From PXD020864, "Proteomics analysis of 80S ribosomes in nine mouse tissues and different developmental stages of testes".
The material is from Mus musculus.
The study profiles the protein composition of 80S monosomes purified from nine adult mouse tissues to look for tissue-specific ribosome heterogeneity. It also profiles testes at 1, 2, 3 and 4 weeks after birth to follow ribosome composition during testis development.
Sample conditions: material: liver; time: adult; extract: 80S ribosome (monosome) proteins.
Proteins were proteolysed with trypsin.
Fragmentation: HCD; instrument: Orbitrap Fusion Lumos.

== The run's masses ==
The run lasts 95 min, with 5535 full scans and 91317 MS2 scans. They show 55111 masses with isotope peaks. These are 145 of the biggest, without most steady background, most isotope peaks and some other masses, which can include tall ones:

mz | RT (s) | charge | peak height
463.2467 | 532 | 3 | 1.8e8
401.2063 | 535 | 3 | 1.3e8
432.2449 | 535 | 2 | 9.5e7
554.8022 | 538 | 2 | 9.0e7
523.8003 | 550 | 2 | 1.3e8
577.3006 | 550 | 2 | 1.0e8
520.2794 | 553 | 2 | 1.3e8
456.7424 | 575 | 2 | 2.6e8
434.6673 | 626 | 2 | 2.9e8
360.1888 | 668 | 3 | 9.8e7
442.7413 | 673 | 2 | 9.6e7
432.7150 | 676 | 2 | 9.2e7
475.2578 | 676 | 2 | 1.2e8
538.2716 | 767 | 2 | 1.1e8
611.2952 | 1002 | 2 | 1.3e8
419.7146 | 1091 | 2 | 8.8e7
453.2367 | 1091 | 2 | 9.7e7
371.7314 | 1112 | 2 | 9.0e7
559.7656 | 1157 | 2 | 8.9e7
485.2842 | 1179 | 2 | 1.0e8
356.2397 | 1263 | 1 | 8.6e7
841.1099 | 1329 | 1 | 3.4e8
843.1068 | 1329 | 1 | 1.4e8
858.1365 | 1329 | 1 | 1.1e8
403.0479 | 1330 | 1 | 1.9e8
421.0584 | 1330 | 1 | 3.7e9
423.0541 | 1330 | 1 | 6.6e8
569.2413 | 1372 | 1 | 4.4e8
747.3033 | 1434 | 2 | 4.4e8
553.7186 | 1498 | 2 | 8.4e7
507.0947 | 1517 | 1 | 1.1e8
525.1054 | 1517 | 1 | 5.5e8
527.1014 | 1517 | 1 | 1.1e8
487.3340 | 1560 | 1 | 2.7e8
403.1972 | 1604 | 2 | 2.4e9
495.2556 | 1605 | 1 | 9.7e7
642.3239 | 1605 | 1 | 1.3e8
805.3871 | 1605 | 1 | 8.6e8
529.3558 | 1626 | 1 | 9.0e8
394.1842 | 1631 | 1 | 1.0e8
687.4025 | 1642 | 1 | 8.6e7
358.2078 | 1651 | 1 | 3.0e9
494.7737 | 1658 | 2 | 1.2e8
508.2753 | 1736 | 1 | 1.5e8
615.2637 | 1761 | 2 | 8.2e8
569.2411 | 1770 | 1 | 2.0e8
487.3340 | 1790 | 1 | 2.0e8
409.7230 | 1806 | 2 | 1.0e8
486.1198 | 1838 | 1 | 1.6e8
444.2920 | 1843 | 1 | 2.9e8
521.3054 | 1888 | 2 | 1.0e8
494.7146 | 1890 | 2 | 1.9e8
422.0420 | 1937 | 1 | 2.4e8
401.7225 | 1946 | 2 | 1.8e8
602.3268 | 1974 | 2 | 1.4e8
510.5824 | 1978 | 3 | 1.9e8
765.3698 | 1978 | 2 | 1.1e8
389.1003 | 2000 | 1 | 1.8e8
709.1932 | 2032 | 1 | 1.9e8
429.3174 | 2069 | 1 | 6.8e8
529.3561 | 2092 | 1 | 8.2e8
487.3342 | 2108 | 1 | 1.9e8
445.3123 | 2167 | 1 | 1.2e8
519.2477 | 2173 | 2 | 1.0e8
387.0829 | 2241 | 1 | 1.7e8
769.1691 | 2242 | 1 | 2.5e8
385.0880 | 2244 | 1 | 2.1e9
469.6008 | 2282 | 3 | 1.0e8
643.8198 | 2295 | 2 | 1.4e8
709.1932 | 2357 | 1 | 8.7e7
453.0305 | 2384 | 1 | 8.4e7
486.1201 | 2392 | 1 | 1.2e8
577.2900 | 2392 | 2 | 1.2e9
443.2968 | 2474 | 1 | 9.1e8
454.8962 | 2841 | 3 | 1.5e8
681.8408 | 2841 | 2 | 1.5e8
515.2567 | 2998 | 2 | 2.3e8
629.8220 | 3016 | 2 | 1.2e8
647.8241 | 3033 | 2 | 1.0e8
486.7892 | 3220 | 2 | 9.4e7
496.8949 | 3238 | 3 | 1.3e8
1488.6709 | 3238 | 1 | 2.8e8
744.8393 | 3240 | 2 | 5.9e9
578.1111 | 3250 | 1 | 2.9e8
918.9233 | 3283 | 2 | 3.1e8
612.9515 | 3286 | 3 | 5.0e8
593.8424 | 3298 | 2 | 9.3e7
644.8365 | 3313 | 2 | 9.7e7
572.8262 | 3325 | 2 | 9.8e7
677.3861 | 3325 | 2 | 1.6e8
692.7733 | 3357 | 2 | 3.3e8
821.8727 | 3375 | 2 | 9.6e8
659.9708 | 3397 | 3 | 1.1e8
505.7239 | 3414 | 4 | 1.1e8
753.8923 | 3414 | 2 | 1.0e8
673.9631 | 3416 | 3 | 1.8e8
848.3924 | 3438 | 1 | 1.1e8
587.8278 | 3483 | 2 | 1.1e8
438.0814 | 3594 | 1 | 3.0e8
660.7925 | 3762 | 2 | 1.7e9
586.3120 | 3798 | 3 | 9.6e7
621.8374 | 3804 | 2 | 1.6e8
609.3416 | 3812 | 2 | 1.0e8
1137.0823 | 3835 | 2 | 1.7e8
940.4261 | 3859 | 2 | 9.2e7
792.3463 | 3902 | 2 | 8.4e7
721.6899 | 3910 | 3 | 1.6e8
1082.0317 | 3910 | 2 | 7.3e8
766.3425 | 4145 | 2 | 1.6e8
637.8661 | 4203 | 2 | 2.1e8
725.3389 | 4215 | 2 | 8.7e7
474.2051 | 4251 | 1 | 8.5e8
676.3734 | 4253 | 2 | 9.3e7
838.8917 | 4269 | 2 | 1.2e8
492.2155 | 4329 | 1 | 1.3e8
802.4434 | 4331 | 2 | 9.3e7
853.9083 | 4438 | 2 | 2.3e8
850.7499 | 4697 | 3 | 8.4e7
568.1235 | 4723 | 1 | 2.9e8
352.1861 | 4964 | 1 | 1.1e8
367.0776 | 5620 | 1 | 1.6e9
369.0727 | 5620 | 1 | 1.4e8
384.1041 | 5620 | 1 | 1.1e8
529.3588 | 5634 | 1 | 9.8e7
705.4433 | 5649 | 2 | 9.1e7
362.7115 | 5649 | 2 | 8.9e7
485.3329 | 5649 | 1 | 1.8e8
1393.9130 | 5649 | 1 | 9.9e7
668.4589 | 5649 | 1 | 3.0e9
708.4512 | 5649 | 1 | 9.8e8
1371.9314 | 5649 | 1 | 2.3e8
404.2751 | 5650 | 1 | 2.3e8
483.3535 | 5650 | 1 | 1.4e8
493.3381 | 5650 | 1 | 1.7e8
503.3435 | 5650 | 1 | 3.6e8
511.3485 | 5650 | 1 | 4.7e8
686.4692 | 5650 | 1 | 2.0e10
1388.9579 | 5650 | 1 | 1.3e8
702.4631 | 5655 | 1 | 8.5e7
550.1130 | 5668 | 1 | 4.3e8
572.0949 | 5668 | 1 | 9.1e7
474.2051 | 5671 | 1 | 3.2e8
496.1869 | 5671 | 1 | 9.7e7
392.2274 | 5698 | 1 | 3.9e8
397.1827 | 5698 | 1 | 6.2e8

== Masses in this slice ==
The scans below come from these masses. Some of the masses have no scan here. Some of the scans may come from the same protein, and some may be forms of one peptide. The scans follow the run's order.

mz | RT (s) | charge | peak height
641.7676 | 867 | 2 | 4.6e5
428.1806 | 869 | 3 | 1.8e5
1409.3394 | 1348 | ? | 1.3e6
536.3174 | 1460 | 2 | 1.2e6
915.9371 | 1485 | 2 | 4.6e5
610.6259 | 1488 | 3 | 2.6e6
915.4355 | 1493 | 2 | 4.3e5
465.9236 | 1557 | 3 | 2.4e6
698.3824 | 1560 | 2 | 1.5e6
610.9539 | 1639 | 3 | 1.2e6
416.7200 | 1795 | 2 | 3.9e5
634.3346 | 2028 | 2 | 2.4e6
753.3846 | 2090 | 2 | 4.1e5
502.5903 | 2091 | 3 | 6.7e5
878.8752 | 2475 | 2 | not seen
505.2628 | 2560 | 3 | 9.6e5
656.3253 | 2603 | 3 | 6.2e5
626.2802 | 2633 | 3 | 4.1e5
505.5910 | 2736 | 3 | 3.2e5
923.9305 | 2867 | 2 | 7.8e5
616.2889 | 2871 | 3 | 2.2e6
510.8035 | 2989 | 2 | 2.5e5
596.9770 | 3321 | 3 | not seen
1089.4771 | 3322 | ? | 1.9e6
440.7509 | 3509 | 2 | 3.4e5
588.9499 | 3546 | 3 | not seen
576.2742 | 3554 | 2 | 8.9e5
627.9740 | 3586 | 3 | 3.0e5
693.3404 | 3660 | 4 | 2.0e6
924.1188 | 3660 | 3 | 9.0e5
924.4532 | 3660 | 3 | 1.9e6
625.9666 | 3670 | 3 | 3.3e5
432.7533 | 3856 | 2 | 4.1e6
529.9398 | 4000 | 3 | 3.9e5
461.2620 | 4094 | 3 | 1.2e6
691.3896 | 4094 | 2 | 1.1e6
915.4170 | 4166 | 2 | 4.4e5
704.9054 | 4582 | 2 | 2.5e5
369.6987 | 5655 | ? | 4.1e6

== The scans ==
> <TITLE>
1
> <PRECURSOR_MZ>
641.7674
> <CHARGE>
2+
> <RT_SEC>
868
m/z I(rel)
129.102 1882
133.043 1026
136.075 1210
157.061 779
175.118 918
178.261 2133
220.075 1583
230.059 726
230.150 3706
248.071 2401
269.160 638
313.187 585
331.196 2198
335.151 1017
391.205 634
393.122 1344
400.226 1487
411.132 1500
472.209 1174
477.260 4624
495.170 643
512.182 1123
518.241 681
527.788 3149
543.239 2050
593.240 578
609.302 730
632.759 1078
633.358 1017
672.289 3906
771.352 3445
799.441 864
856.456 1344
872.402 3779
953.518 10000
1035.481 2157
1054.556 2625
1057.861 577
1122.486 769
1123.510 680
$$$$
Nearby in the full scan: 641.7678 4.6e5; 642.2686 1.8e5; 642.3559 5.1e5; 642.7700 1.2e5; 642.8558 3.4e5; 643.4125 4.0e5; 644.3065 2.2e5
Marked peaks: 133.043: a1, 136.075: imm Y, 175.118: y1, 220.075: a2, 230.059: b2-H2O, 248.071: b2, 335.151: y2, 393.122: b3-H2O, 411.132: b3, 472.209: y3, 512.182: b4, 518.241: y8^2, 543.239: y4, 593.240: b5-H2O, 632.759: precursor-H2O^2, 672.289: y5, 771.352: y6, 872.402: y7, 1035.481: y8, 1122.486: y9
Candidate: C(+57.02)SYTVEAHC(+57.02)R
Est. probability: 0.99

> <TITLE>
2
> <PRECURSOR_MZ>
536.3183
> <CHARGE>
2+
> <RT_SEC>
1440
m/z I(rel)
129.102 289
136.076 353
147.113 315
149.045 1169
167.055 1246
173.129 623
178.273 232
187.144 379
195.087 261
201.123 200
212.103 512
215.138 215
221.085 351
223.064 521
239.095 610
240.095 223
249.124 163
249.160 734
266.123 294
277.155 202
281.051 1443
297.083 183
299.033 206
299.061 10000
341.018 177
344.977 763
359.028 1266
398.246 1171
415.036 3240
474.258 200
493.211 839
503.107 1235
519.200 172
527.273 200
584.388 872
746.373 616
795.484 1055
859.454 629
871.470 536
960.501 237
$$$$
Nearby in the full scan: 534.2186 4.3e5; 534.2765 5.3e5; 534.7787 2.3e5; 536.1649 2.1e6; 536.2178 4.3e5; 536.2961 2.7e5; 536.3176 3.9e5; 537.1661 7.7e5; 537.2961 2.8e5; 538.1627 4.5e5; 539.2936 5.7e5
Marked peaks: 136.076: imm Y, 249.160: a2, 277.155: b2, 398.246: y7^2, 584.388: y5, 795.484: y7
Candidate: YLPNPALKR
Est. probability: 0.85
Likely interfering peptide: ITIGQSPTEK, charge 2, m/z 537.29; its peaks: 147.113: y1, 215.138: b2, 474.258: y4, 746.373: y7, 859.454: y8, 960.501: y9

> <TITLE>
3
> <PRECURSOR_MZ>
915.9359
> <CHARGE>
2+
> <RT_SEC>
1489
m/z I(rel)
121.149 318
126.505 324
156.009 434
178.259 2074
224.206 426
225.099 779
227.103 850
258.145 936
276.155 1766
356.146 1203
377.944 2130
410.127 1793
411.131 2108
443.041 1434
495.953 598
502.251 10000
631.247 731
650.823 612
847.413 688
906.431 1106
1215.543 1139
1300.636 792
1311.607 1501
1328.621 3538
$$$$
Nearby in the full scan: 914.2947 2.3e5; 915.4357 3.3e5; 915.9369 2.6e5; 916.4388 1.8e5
Marked peaks: 225.099: b2, 227.103: internal PE, 258.145: y2-H2O, 276.155: y2, 356.146: internal PEE, 502.251: y4, 631.247: b5, 906.431: precursor-H2O^2, 1215.543: b11, 1300.636: a12, 1311.607: b12-NH3, 1328.621: b12
Candidate: HSENYKDNGGLIPEEK at M+1
Est. probability: 0.90

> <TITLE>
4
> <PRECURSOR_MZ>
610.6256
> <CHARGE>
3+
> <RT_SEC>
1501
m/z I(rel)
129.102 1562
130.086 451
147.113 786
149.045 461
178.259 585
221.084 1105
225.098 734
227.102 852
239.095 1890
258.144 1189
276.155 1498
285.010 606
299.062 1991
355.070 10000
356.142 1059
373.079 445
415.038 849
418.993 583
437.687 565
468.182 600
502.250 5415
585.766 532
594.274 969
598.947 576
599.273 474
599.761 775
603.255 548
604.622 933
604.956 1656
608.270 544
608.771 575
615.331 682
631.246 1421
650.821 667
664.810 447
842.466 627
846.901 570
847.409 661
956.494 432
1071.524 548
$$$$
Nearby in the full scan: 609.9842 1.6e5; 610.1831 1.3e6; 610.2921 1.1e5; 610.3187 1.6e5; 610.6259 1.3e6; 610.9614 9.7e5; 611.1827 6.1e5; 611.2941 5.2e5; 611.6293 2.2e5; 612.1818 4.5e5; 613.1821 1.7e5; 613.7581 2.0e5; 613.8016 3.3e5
Marked peaks: 129.102: y1-H2O, 130.086: y1-NH3, 147.113: y1, 225.098: b2, 227.102: internal PE, 258.144: y2-H2O, 276.155: y2, 356.142: internal PEE, 437.687: b7^2, 468.182: b4, 502.250: y4, 599.273: b11-H2O^2, 599.761: b11-NH3^2, 604.622: precursor-H2O^3, 604.956: precursor-NH3^3, 608.270: b11^2, 608.771: b11^2 isotope, 615.331: y5, 631.246: b5, 664.810: b12^2, 842.466: y8, 846.901: y15^2, 847.409: y15^2 isotope, 956.494: y9, 1071.524: y10
Candidate: HSENYKDNGGLIPEEK
Est. probability: 0.99

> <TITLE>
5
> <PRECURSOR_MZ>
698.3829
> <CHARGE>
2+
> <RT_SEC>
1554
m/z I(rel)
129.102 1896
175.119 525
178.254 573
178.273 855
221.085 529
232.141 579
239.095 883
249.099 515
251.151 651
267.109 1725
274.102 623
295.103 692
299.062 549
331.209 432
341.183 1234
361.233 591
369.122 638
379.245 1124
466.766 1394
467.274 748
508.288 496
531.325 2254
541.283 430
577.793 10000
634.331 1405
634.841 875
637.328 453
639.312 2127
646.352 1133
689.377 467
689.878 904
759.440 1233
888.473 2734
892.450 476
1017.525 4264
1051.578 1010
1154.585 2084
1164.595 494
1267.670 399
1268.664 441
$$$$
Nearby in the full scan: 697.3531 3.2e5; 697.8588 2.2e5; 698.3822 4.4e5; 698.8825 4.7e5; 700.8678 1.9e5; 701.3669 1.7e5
Marked peaks: 175.119: y1, 232.141: y2, 249.099: internal HE-H2O, 251.151: internal IH, 267.109: internal HE, 331.209: y3, 361.233: b3-H2O, 379.245: b3, 508.288: b4, 531.325: y5, 577.793: y10^2, 634.331: y11^2, 637.328: b5, 646.352: y6, 689.377: precursor-H2O^2, 689.878: precursor-NH3^2, 759.440: y7, 888.473: y8, 1017.525: y9, 1154.585: y10, 1267.670: y11, 1268.664: y11 isotope
Candidate: KIHEELDTVVGR
Est. probability: 0.99

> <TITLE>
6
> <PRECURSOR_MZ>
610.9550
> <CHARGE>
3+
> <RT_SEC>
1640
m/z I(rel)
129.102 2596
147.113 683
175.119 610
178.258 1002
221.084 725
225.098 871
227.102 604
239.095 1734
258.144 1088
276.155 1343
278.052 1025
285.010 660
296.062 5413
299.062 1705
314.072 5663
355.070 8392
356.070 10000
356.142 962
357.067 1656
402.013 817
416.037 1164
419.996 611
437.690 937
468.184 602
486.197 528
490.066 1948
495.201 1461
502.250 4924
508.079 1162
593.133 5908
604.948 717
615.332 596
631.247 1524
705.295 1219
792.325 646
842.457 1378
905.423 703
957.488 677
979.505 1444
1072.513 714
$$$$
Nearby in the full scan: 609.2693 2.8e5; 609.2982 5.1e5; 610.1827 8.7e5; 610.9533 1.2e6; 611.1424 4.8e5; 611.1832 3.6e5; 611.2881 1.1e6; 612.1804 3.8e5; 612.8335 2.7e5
Against scan 4, the neutral mass is about 0.99 Da heavier. Recurring here: scan 4's b4, b5, b7^2, y1, y2, y4, y5 and y8. Shifted by that mass: that scan's y9 to 957.488, y10 to 1072.513.
Marked peaks: 129.102: y1-H2O, 147.113: y1, 225.098: b2, 258.144: y2-H2O, 276.155: y2, 356.142: internal PEE, 437.690: b7^2, 468.184: b4, 486.197: b8-H2O^2, 495.201: b8^2, 502.250: y4, 604.948: precursor-H2O^3, 615.332: y5, 631.247: b5, 842.457: y8, 957.488: y9, 1072.513: y10
Candidate: HSENYKDN(+0.98)GGLIPEEK
Est. probability: 0.99

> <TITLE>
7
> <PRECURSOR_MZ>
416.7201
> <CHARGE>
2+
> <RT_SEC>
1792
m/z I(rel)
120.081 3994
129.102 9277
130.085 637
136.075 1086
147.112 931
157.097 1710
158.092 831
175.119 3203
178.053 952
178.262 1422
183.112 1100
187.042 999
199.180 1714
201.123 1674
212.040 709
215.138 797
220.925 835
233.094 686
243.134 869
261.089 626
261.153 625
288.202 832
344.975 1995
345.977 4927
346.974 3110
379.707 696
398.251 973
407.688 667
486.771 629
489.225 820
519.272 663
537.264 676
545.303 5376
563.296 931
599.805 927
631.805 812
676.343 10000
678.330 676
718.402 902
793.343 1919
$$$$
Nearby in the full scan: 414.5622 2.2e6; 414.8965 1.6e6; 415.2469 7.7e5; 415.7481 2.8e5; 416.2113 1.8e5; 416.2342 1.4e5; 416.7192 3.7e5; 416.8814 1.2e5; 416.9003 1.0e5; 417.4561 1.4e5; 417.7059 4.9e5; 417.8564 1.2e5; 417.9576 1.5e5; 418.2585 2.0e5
Marked peaks: 129.102: a2, 157.097: b2, 158.092: y1-NH3, 175.119: y1, 233.094: internal ME-CO, 261.089: internal ME, 288.202: y2, 398.251: y3-H2O, 545.303: y4, 676.343: y5
Candidate: GVMEQLR
Est. probability: 0.50

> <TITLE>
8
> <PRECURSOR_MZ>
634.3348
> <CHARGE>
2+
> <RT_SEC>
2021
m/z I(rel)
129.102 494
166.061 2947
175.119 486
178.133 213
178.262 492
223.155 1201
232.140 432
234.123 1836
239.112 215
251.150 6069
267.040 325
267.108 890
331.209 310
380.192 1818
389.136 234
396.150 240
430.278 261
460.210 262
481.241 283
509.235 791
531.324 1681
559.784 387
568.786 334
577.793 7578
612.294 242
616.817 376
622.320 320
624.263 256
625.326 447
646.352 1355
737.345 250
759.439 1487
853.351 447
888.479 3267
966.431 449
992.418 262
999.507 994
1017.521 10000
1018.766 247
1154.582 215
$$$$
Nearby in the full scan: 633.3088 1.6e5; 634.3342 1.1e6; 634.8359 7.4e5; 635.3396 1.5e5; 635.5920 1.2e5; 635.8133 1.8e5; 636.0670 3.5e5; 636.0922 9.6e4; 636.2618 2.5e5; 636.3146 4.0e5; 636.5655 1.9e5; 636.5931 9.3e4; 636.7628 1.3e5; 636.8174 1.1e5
Against scan 5, the neutral mass is about 128.10 Da lighter. Shared peaks include scan 5's y3, y5, y6, y7, y8, y9, y10 and y10^2. Moved by the same mass: that scan's b3 to 251.150 (b2 here), b4 to 380.192 (b3 here), b5 to 509.235 (b4 here).
Marked peaks: 175.119: y1, 223.155: a2, 232.140: y2, 239.112: internal HE-CO, 251.150: b2, 267.108: internal HE, 331.209: y3, 380.192: b3, 396.150: internal HEE, 430.278: y4, 481.241: a4, 509.235: b4, 531.324: y5, 568.786: y10-H2O^2, 577.793: y10^2, 622.320: b5, 625.326: precursor-H2O^2, 646.352: y6, 737.345: b6, 759.439: y7, 888.479: y8, 999.507: y9-H2O, 1017.521: y9, 1154.582: y10
Candidate: IHEELDTVVGR
Est. probability: 0.99

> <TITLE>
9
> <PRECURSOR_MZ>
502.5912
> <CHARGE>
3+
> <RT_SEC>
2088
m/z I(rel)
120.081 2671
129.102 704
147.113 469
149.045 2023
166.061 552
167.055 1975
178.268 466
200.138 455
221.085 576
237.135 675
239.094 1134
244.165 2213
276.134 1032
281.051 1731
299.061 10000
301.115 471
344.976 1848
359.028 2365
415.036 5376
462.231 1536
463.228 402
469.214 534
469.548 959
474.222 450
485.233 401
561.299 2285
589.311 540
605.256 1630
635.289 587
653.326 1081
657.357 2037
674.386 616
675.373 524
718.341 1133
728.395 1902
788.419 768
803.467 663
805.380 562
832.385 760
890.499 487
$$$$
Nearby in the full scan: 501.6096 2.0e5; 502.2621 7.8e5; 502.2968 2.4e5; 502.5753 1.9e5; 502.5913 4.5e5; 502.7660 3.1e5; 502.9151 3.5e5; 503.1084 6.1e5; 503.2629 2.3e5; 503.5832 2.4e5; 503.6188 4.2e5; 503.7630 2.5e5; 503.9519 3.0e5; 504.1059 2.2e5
Marked peaks: 129.102: y1-H2O, 147.113: y1, 462.231: y4, 474.222: b4, 561.299: y5, 605.256: b5, 657.357: y6-NH3, 674.386: y6, 718.341: b6, 788.419: y7, 832.385: b7
Candidate: KSEEMLNIVNNSK
Est. probability: 0.99

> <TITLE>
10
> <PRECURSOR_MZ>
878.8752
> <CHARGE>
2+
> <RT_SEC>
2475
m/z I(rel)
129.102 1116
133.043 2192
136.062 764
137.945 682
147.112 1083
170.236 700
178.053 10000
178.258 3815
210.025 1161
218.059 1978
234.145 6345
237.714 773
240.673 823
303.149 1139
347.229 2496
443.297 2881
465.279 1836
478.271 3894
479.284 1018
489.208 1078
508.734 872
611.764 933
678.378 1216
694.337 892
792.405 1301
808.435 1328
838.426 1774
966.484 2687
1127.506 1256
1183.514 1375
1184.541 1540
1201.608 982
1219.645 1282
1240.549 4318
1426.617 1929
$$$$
Marked peaks: 129.102: y1-H2O, 133.043: imm C(cam), 147.112: y1, 218.059: internal GC(+57.02), 234.145: y2, 303.149: a3, 347.229: y3, 478.271: y4, 611.764: y12-H2O^2, 678.378: y6, 838.426: y7, 966.484: y9, 1183.514: y11, 1240.549: y12, 1426.617: y14
Candidate: LGC(+57.02)GEGGC(+57.02)GAC(+57.02)TVMISK
Est. probability: 0.99

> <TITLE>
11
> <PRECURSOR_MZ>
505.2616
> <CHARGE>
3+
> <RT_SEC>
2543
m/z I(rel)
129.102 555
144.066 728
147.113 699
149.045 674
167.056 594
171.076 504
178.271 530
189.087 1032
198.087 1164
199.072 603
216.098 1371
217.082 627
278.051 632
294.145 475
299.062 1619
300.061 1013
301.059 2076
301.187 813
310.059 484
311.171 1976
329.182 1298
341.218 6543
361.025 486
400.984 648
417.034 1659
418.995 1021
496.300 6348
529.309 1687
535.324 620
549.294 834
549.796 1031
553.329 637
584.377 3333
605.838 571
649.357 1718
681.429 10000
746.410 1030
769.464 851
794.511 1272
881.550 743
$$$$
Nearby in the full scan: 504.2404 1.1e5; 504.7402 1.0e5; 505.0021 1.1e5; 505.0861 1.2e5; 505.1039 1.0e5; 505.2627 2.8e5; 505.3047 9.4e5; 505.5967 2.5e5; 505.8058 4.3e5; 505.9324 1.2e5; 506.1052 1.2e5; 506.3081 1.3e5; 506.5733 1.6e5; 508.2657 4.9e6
Marked peaks: 189.087: a2, 199.072: b2-H2O, 217.082: b2, 529.309: y4, 549.294: y9^2, 549.796: y9^2 isotope, 605.838: y10^2, 649.357: y11^2
Candidate: DTSLNGFHIPKER
Est. probability: 0.90
Likely interfering peptide: QSLPPGLAVK, charge 2, m/z 505.30; its peaks: 147.113: y1, 216.098: b2, 329.182: b3, 584.377: y6, 681.429: y7, 794.511: y8, 881.550: y9

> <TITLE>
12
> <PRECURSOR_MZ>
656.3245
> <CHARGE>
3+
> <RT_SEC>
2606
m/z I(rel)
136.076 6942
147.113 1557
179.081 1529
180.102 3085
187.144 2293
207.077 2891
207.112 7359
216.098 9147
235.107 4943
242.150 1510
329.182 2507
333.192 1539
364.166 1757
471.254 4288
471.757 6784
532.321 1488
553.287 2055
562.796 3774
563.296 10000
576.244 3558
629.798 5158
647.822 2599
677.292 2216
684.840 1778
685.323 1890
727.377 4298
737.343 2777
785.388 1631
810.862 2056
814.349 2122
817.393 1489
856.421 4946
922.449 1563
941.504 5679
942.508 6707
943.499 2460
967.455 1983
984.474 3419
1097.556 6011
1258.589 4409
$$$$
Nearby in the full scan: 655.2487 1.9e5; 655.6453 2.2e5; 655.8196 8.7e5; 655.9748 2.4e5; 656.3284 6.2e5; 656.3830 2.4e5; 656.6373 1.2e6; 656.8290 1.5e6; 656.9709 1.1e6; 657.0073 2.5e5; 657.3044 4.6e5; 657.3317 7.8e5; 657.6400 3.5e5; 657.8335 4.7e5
Marked peaks: no ion series assigned
Candidate: no peptide assigned
Part of the spectrum fits: SQLQEAPPEWK, charge 2, m/z 656.83; its peaks: 147.113: y1, 216.098: b2, 329.182: b3, 333.192: y2, 727.377: y6, 856.421: y7, 984.474: y8, 1097.556: y9

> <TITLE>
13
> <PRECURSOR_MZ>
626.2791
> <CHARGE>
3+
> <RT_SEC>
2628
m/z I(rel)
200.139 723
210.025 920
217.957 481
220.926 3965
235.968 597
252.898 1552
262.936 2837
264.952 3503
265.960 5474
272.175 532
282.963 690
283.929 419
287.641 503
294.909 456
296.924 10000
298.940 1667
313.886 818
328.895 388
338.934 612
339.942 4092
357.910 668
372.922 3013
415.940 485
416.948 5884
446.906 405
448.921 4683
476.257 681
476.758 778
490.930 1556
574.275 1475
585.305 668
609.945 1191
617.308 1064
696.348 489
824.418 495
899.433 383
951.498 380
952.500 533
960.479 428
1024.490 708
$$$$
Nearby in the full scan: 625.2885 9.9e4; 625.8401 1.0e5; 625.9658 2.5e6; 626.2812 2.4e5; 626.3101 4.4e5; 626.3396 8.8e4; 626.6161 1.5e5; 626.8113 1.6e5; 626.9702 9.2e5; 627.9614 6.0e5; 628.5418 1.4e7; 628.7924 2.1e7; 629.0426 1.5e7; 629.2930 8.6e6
Marked peaks: 287.641: y5^2, 574.275: y5, 899.433: y8
Candidate: C(+57.02)TEEGKWSPDIPAC(+57.02)AR
Est. probability: 0.60

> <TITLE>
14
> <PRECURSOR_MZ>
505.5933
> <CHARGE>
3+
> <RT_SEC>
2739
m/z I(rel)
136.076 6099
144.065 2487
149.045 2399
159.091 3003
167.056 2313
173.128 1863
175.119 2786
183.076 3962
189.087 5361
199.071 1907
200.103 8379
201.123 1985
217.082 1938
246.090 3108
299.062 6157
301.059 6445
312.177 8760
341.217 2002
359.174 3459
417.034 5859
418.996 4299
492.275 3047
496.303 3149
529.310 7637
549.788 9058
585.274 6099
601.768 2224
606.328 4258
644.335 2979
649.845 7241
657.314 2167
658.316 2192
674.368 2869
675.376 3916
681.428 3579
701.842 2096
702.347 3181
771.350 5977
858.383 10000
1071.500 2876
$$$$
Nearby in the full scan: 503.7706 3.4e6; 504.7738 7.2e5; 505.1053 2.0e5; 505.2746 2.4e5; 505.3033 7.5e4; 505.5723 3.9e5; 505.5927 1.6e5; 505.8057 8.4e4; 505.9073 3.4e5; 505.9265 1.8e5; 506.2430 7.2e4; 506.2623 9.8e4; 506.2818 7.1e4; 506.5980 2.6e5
Relative to scan 11, this peptide measures about 1.00 Da heavier. Recurring here: scan 11's b2 and y4. Moved by the same mass, divided by the ion's charge: scan 11's y9^2 to 549.788, y10^2 to 606.328, y11^2 to 649.845.
Marked peaks: 175.119: y1, 189.087: a2, 199.071: b2-H2O, 217.082: b2, 492.275: y8^2, 529.310: y4, 549.788: y9^2, 606.328: y10^2, 649.845: y11^2
Candidate: DTSLN(+0.98)GFHIPKER
Est. probability: 0.90

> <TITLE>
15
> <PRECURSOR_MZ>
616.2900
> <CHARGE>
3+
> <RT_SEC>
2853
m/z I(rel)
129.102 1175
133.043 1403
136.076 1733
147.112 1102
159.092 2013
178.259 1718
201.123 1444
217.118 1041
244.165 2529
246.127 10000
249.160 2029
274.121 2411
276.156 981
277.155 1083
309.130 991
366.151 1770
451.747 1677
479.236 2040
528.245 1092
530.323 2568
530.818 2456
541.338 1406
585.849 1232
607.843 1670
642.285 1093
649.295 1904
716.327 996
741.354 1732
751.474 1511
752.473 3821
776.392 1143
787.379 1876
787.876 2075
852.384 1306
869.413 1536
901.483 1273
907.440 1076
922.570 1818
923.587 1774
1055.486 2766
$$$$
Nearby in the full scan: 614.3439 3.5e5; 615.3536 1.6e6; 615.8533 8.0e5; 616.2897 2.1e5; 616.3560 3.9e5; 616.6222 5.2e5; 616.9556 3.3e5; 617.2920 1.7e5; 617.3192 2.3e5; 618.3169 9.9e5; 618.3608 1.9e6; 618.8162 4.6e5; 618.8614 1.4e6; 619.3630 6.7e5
Marked peaks: 129.102: y1-H2O, 133.043: a1, 136.076: imm Y, 147.112: y1, 159.092: imm W, 246.127: a2, 249.160: internal IY-CO, 274.121: b2, 276.156: y2, 277.155: internal IY, 479.236: internal QVNH, 528.245: y4, 642.285: y5, 649.295: y10^2, 741.354: y6, 787.379: y12^2, 787.876: y12^2 isotope, 852.384: y7-NH3, 869.413: y7, 1055.486: y8
Candidate: C(+57.02)IYINQWQVNHDEK
Est. probability: 0.99

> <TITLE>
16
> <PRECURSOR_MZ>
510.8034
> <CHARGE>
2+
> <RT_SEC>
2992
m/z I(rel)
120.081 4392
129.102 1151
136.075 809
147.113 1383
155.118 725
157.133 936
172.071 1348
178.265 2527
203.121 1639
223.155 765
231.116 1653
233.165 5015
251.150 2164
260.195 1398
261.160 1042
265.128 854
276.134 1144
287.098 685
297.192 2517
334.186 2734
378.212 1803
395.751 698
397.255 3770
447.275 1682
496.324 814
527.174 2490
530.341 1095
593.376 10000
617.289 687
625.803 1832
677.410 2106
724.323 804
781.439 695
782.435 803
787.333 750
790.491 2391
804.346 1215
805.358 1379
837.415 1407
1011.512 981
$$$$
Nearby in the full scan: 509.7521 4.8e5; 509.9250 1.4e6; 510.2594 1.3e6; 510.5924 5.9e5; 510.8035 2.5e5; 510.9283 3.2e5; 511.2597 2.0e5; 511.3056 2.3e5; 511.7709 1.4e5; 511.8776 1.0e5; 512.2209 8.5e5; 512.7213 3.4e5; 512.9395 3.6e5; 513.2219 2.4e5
Marked peaks: 120.081: imm F, 203.121: a2, 231.116: b2, 395.751: y7^2, 530.341: y5, 677.410: y6, 790.491: y7
Candidate: VMLFGLGKR
Est. probability: 0.90
Likely interfering peptide: LFQEDNGMPVHLK, charge 3, m/z 509.92; its peaks: 147.113: y1, 260.195: y2, 261.160: b2, 397.255: y3, 496.324: y4, 593.376: y5, 781.439: y7

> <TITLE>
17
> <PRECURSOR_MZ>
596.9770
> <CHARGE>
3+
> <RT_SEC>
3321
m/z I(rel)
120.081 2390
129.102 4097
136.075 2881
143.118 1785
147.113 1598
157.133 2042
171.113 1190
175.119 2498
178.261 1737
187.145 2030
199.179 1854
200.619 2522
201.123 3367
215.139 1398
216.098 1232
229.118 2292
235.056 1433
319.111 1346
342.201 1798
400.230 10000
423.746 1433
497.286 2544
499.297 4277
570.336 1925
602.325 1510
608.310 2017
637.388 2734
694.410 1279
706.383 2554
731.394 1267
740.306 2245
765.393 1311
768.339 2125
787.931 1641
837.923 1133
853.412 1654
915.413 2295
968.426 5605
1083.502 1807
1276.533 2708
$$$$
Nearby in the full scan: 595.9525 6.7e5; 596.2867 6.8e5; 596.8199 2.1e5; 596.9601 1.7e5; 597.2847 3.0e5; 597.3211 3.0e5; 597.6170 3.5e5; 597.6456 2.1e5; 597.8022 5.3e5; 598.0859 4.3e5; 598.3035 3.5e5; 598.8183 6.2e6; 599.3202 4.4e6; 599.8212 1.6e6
Marked peaks: 120.081: imm F, 136.075: imm Y, 143.118: a2, 171.113: b2, 175.119: y1, 499.297: y4, 602.325: y10^2
Candidate: AVFHMDNAYKIPNIR
Est. probability: 0.90

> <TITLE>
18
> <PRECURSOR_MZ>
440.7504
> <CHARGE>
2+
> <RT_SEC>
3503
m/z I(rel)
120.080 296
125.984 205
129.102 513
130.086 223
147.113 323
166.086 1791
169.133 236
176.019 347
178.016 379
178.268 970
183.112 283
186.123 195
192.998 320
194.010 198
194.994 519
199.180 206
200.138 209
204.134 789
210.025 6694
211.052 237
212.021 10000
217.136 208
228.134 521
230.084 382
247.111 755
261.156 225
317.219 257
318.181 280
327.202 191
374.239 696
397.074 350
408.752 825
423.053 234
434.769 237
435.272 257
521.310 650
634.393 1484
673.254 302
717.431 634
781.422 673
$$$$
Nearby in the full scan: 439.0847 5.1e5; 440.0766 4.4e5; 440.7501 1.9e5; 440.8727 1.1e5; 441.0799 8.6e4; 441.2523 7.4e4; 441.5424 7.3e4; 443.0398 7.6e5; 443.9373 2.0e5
Marked peaks: 120.080: imm F, 129.102: y1-H2O, 130.086: y1-NH3, 147.113: y1, 183.112: b2-CH4SO, 186.123: y2-H2O, 204.134: y2, 247.111: b2, 261.156: y5^2, 317.219: y3, 374.239: y4, 408.752: precursor-CH4SO^2, 521.310: y5, 634.393: y6, 717.431: y7-CH4SO, 781.422: y7
Candidate: VM(+15.99)LFGLGK
Est. probability: 0.99

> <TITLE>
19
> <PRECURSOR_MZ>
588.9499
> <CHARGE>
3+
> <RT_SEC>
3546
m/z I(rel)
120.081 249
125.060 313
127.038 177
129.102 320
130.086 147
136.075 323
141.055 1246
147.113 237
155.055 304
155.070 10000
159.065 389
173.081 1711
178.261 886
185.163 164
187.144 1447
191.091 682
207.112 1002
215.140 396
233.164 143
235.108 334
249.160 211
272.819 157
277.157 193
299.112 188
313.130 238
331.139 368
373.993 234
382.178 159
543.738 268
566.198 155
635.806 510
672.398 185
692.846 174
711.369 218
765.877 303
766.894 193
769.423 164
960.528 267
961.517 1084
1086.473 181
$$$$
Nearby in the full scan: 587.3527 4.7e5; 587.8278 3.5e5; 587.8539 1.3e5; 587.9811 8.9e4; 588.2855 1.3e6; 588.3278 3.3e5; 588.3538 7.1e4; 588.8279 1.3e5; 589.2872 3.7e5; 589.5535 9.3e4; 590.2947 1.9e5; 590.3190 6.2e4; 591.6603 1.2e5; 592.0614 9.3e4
Marked peaks: 120.081: imm F, 129.102: y1-H2O, 130.086: y1-NH3, 147.113: y1, 207.112: a2, 235.108: b2, 382.178: b3, 543.738: y10^2, 635.806: y12^2, 765.877: y14^2, 1086.473: y10
Candidate: SFFIALGHDEEVSGEK
Est. probability: 0.75

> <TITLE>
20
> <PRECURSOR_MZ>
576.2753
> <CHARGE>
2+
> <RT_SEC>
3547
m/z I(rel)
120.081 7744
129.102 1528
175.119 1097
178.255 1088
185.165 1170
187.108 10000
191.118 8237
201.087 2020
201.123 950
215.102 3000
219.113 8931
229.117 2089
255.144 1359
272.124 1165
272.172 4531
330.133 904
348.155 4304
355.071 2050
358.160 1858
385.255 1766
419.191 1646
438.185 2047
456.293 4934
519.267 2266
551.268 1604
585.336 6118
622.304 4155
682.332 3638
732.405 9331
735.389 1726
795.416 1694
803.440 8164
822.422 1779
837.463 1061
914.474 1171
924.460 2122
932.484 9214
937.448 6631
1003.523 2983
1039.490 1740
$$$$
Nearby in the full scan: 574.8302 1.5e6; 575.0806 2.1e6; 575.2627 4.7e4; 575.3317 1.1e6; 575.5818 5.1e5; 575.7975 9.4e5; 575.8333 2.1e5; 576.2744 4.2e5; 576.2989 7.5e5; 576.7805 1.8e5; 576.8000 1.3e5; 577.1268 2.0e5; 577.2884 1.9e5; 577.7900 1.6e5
Marked peaks: 129.102: y1-H2O, 187.108: a2, 215.102: b2, 330.133: b3, 438.185: y3, 551.268: y4, 622.304: y5, 735.389: y6, 822.422: y7, 937.448: y8
Candidate: DVDSLALC(+57.02)MK
Est. probability: 0.99
Likely interfering peptide: LDELYGTWR, charge 2, m/z 576.79; its peaks: 175.119: y1, 229.117: b2, 358.160: b3, 519.267: y4, 682.332: y5, 795.416: y6, 924.460: y7, 1039.490: y8

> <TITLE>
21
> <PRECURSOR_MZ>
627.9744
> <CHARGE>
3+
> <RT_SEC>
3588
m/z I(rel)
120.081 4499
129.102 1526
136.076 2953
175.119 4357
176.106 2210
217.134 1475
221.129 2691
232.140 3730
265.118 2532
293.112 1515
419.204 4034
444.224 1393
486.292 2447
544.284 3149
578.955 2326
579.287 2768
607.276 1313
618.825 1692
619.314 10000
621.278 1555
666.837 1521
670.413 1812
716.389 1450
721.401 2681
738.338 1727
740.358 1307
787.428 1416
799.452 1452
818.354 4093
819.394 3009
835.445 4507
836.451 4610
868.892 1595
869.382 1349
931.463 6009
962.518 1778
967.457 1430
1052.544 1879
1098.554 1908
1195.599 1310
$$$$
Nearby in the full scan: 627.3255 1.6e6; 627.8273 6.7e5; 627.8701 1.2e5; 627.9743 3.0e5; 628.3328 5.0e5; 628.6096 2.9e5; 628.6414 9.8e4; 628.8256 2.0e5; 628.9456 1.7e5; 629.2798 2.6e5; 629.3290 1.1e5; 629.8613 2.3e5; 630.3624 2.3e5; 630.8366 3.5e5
Marked peaks: 120.081: imm F, 175.119: y1, 217.134: a2, 444.224: internal IC(+57.02)GL, 544.284: y5, 578.955: y16^3, 579.287: y16^3 isotope, 666.837: y12^2, 740.358: y13^2, 819.394: y15^2, 1098.554: y10-NH3
Candidate: FPSAFC(+57.02)GIC(+57.02)GLKPTGNR
Est. probability: 0.90
Likely interfering peptide: EYYEALPELK, charge 2, m/z 627.82; its peaks: 293.112: b2, 486.292: y4, 670.413: y6, 799.452: y7, 962.518: y8

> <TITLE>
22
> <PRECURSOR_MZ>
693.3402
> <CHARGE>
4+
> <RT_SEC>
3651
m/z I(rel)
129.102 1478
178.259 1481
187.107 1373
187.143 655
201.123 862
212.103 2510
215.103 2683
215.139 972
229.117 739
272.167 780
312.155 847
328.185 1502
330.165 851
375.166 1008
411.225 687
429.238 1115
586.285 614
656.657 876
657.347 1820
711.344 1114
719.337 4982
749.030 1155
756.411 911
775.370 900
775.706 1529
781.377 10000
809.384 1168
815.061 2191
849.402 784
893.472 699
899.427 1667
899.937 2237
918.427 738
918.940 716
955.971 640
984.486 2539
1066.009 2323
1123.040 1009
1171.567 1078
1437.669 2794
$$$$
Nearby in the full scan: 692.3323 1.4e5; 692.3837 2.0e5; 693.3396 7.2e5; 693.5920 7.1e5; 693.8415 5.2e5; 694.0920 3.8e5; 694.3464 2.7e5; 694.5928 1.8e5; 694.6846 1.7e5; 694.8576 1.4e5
Marked peaks: 187.107: a2, 187.143: internal LT-CO, 201.123: internal DL-CO, 212.103: internal PN, 215.103: b2, 215.139: internal LT, 229.117: internal DL, 272.167: y2, 312.155: internal DLT-H2O, 328.185: b3, 330.165: internal DLT, 375.166: internal PNY, 411.225: b4-H2O, 429.238: b4, 656.657: y17^3, 657.347: y5, 719.337: y12^2, 749.030: y19^3, 756.411: y6, 781.377: y20^3, 815.061: y21^3, 893.472: y7, 899.427: y15^2, 955.971: y16^2, 984.486: y17^2, 1066.009: y18^2, 1123.040: y19^2, 1171.567: y20^2, 1437.669: y12
Candidate: VDLTPNYGLTMKPGTC(+57.02)EHVQAWPR
Est. probability: 0.99

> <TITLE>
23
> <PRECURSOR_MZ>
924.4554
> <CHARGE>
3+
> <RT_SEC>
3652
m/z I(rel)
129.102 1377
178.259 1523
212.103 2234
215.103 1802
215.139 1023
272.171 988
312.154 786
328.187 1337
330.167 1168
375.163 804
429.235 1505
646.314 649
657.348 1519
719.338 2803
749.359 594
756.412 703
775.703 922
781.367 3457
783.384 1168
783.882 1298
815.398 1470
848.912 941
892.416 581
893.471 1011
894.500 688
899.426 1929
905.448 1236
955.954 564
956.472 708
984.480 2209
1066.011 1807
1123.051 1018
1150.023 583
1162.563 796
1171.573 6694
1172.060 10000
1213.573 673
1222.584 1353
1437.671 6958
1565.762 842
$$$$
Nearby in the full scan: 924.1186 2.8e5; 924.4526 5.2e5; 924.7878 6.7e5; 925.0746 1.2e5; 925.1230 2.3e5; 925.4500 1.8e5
Marked peaks: 212.103: internal PN, 215.103: b2, 215.139: internal LT, 272.171: y2, 312.154: internal DLT-H2O, 328.187: b3, 330.167: internal DLT, 429.235: b4, 646.314: internal PNYGLT, 657.348: y5, 719.338: y12^2, 756.412: y6, 783.384: y13^2, 783.882: y13^2 isotope, 848.912: y14^2, 893.471: y7, 899.426: y15^2, 956.472: b9-NH3, 984.480: y17^2, 1066.011: y18^2, 1123.051: y19^2, 1162.563: y20-H2O^2, 1171.573: y20^2, 1213.573: y21-NH3^2, 1437.671: y12, 1565.762: y13
Candidate: VDLTPNYGLTMKPGTC(+57.02)EHVQAWPR at M+1
Est. probability: 0.90
Alternative assignments: VDLTPN(+0.98)YGLTMKPGTC(+57.02)EHVQAWPR 0.10
Either deamidation, or the instrument picked a heavier isotope.

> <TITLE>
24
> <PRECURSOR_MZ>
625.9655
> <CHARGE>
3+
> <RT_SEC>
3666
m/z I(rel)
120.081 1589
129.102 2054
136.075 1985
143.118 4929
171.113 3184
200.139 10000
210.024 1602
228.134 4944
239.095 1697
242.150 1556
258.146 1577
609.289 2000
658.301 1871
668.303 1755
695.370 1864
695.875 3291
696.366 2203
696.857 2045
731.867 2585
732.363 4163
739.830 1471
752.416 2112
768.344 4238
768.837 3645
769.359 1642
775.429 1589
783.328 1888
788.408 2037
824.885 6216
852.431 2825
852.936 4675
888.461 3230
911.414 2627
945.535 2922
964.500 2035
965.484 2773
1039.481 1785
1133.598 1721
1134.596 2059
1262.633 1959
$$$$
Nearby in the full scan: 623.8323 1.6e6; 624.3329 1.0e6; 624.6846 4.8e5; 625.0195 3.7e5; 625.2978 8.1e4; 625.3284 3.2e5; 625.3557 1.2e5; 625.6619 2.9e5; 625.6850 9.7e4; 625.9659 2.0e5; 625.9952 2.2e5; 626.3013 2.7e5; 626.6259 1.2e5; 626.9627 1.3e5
Marked peaks: 120.081: imm F, 136.075: imm Y, 200.139: a2, 228.134: b2, 658.301: y10^2, 668.303: y5, 739.830: y11^2, 768.344: y12^2, 783.328: y6, 824.885: y13^2, 911.414: y7, 965.484: b8, 1039.481: y8
Candidate: NIIGYFEQKDSENYR
Est. probability: 0.99

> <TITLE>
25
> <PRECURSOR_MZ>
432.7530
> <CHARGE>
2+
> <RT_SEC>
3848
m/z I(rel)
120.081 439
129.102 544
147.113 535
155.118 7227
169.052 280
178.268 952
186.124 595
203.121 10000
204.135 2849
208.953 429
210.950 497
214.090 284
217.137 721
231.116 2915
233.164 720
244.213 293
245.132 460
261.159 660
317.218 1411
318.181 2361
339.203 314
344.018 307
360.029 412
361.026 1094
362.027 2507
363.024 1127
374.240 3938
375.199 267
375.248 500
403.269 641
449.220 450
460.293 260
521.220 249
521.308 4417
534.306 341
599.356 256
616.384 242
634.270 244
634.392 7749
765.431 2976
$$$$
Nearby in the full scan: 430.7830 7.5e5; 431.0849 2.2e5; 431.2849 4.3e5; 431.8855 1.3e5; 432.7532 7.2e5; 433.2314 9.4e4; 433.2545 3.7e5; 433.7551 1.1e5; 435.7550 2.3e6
Relative to scan 18, this peptide measures about 15.99 Da lighter. The peaks in common include that scan's y1, y2, y3, y4, y5, y5^2 and y6. Moved by the same mass: scan 18's b2 to 231.116, y7 to 765.431.
Marked peaks: 120.081: imm F, 129.102: y1-H2O, 147.113: y1, 186.124: y2-H2O, 203.121: a2, 204.135: y2, 217.137: internal ML-CO, 231.116: b2, 245.132: internal ML, 261.159: y5^2, 317.218: y3, 318.181: internal LFG, 374.240: y4, 449.220: internal MLFG, 521.308: y5, 634.392: y6, 765.431: y7
Candidate: VMLFGLGK
Est. probability: 0.99

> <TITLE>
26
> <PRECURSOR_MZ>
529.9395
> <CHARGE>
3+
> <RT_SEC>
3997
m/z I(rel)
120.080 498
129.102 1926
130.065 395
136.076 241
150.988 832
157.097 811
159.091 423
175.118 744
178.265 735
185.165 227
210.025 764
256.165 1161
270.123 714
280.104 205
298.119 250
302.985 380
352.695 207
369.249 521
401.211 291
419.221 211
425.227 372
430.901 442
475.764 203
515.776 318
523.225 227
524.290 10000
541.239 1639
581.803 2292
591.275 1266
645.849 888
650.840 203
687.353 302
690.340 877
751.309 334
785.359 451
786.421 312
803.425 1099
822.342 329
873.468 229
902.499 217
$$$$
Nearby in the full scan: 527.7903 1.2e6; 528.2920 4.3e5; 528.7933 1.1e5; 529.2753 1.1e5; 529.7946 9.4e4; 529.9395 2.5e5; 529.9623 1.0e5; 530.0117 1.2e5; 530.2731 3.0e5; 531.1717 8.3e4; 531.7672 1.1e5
Marked peaks: 120.080: imm F, 159.091: imm W, 175.118: y1, 270.123: a2, 280.104: b2-H2O, 298.119: b2, 352.695: y5^2, 401.211: y3, 430.901: y10^3, 475.764: y7^2, 515.776: y8-NH3^2, 523.225: b4-H2O, 524.290: y8^2, 541.239: b4, 581.803: y9^2, 645.849: y10^2, 687.353: y5-NH3, 785.359: b6, 786.421: y6-NH3
Candidate: (-17.03)-QWKDPFVFRPER
Est. probability: 0.99

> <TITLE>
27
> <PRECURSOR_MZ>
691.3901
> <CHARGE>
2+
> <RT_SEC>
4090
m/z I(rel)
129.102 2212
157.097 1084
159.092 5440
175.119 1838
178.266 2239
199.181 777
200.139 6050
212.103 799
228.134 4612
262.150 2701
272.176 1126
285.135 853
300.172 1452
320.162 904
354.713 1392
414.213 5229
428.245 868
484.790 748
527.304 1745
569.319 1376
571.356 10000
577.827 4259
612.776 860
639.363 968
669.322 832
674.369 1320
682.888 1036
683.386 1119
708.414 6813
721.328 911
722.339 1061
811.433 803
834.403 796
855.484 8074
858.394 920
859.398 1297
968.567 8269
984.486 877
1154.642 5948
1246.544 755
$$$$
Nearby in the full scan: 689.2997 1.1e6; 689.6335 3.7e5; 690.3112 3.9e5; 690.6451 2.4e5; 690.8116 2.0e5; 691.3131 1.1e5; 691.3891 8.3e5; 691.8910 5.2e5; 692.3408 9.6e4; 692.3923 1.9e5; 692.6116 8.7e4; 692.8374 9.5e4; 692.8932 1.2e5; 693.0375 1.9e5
Marked peaks: 159.092: imm W, 175.119: y1, 200.139: a2, 228.134: b2, 262.150: y2, 272.176: internal LW-CO, 285.135: internal FH, 300.172: internal LW, 354.713: y6^2, 414.213: b3, 428.245: y7^2, 484.790: y8^2, 527.304: b4, 569.319: y9-NH3^2, 571.356: y5, 577.827: y9^2, 674.369: b5, 708.414: y6, 811.433: b6, 855.484: y7, 968.567: y8, 1154.642: y9
Candidate: NLWLFHPIVSR
Est. probability: 0.99

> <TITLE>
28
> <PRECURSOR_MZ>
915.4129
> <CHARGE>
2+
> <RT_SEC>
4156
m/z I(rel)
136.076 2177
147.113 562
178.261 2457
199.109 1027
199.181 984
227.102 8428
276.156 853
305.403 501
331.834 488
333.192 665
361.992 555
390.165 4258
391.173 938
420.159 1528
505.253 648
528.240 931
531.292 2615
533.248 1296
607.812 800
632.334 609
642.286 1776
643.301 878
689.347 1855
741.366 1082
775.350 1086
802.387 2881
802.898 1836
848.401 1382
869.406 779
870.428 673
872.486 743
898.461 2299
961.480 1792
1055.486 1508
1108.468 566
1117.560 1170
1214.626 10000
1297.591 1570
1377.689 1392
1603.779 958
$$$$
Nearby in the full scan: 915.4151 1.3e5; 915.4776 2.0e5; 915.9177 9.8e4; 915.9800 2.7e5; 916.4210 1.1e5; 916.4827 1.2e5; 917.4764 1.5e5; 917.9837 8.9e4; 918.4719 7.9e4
Compared with scan 15, this peptide measures about 17.04 Da lighter. The peaks in common include that scan's y1, y2, y4, y5, y6, y7 and y8.
Marked peaks: 136.076: imm Y, 147.113: y1, 276.156: y2, 420.159: b3, 505.253: a4, 528.240: y4, 533.248: b4, 642.286: y5, 741.366: y6, 775.350: b6, 869.406: y7, 1055.486: y8, 1297.591: y10
Candidate: C(+39.99)IYINQWQVNHDEK
Est. probability: 0.70

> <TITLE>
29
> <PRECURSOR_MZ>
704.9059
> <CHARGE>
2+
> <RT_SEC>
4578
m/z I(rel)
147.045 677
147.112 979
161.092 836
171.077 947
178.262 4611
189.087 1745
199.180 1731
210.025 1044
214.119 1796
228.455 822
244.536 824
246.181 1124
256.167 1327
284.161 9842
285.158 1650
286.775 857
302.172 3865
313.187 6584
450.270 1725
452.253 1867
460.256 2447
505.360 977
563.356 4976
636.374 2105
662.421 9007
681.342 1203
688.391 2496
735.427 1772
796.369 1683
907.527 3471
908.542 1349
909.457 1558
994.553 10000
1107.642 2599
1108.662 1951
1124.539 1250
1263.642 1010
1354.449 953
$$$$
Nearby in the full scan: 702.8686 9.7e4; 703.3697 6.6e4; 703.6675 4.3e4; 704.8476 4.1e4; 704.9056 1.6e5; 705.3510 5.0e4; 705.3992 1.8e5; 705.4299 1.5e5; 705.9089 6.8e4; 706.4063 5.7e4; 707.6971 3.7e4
Marked peaks: 147.112: y1, 161.092: a2, 171.077: b2-H2O, 189.087: b2, 256.167: internal ALA, 284.161: b3-H2O, 302.172: b3, 452.253: y4, 636.374: y6, 735.427: y7, 907.527: y9, 994.553: y10, 1107.642: y11
Candidate: STLISTAVALAAYK
Est. probability: 0.99

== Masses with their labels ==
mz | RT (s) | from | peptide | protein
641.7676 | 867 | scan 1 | C(+57.02)SYTVEAHC(+57.02)R | Apoh
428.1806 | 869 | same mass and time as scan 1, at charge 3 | C(+57.02)SYTVEAHC(+57.02)R | Apoh
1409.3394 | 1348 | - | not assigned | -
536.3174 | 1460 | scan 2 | YLPNPALKR | Cyp1a2
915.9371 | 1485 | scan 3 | HSENYKDNGGLIPEEK at M+1 | Cyp1a2
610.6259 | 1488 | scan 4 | HSENYKDNGGLIPEEK | Cyp1a2
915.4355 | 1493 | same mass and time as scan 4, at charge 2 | HSENYKDNGGLIPEEK | Cyp1a2
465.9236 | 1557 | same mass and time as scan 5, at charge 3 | KIHEELDTVVGR | Cyp1a2
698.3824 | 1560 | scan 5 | KIHEELDTVVGR | Cyp1a2
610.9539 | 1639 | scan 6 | HSENYKDN(+0.98)GGLIPEEK | Cyp1a2
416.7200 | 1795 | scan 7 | GVMEQLR (uncertain) | Xdh, if the peptide is right
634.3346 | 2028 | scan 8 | IHEELDTVVGR | Cyp1a2
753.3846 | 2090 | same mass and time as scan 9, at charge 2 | KSEEMLNIVNNSK | Cyp1a2
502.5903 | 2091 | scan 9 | KSEEMLNIVNNSK | Cyp1a2
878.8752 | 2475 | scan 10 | LGC(+57.02)GEGGC(+57.02)GAC(+57.02)TVMISK | Xdh
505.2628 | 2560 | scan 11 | DTSLNGFHIPKER | Cyp1a2
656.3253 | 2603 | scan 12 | not assigned | -
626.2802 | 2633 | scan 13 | C(+57.02)TEEGKWSPDIPAC(+57.02)AR (uncertain) | Apoh, if the peptide is right
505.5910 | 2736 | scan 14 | DTSLN(+0.98)GFHIPKER | Cyp1a2
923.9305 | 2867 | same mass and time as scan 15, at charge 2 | C(+57.02)IYINQWQVNHDEK | Cyp1a2
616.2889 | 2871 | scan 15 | C(+57.02)IYINQWQVNHDEK | Cyp1a2
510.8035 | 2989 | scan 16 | VMLFGLGKR | Cyp1a2
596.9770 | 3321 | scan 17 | AVFHMDNAYKIPNIR | Xdh
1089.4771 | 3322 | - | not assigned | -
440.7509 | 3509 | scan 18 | VM(+15.99)LFGLGK | Cyp1a2
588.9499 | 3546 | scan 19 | SFFIALGHDEEVSGEK (uncertain) | Pm20d1, if the peptide is right
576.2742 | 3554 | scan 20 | DVDSLALC(+57.02)MK | Faah
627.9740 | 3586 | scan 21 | FPSAFC(+57.02)GIC(+57.02)GLKPTGNR | Faah
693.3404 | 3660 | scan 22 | VDLTPNYGLTMKPGTC(+57.02)EHVQAWPR | Cyp1a2
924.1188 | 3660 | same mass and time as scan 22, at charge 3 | VDLTPNYGLTMKPGTC(+57.02)EHVQAWPR | Cyp1a2
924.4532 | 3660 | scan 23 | VDLTPNYGLTMKPGTC(+57.02)EHVQAWPR at M+1 | Cyp1a2
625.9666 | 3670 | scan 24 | NIIGYFEQKDSENYR | Erp44
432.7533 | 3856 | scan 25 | VMLFGLGK | Cyp1a2
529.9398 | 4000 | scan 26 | (-17.03)-QWKDPFVFRPER | Cyp1a2
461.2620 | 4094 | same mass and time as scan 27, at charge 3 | NLWLFHPIVSR | Pm20d1
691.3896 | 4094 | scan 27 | NLWLFHPIVSR | Pm20d1
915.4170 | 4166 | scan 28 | C(+39.99)IYINQWQVNHDEK (uncertain) | Cyp1a2, if the peptide is right
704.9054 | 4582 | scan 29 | STLISTAVALAAYK | Xdh
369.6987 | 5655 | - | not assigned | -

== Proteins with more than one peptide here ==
- Scans 2, 3, 4, 5, 6, 8, 9, 11, 14, 15, 16, 18, 22, 23, 25 and 26: 11 peptides of Cytochrome P450 1A2 (Cyp1a2, P00186). These scans cover residues 211-223, 243-251, 289-304, 340-351, 391-429, 446-454 and 487-510 of its 513 residues. Scan 28 may belong here too.
- Scans 10, 17 and 29: 3 peptides of Xanthine dehydrogenase/oxidase (Xdh, Q00519). These scans cover residues 44-60, 808-821 and 884-898 of its 1335 residues. Scan 7 may belong here too.
- Scans 20 and 21: 2 peptides of Fatty-acid amide hydrolase 1 (Faah, O08914). These scans cover residues 244-260 and 286-295 of its 579 residues.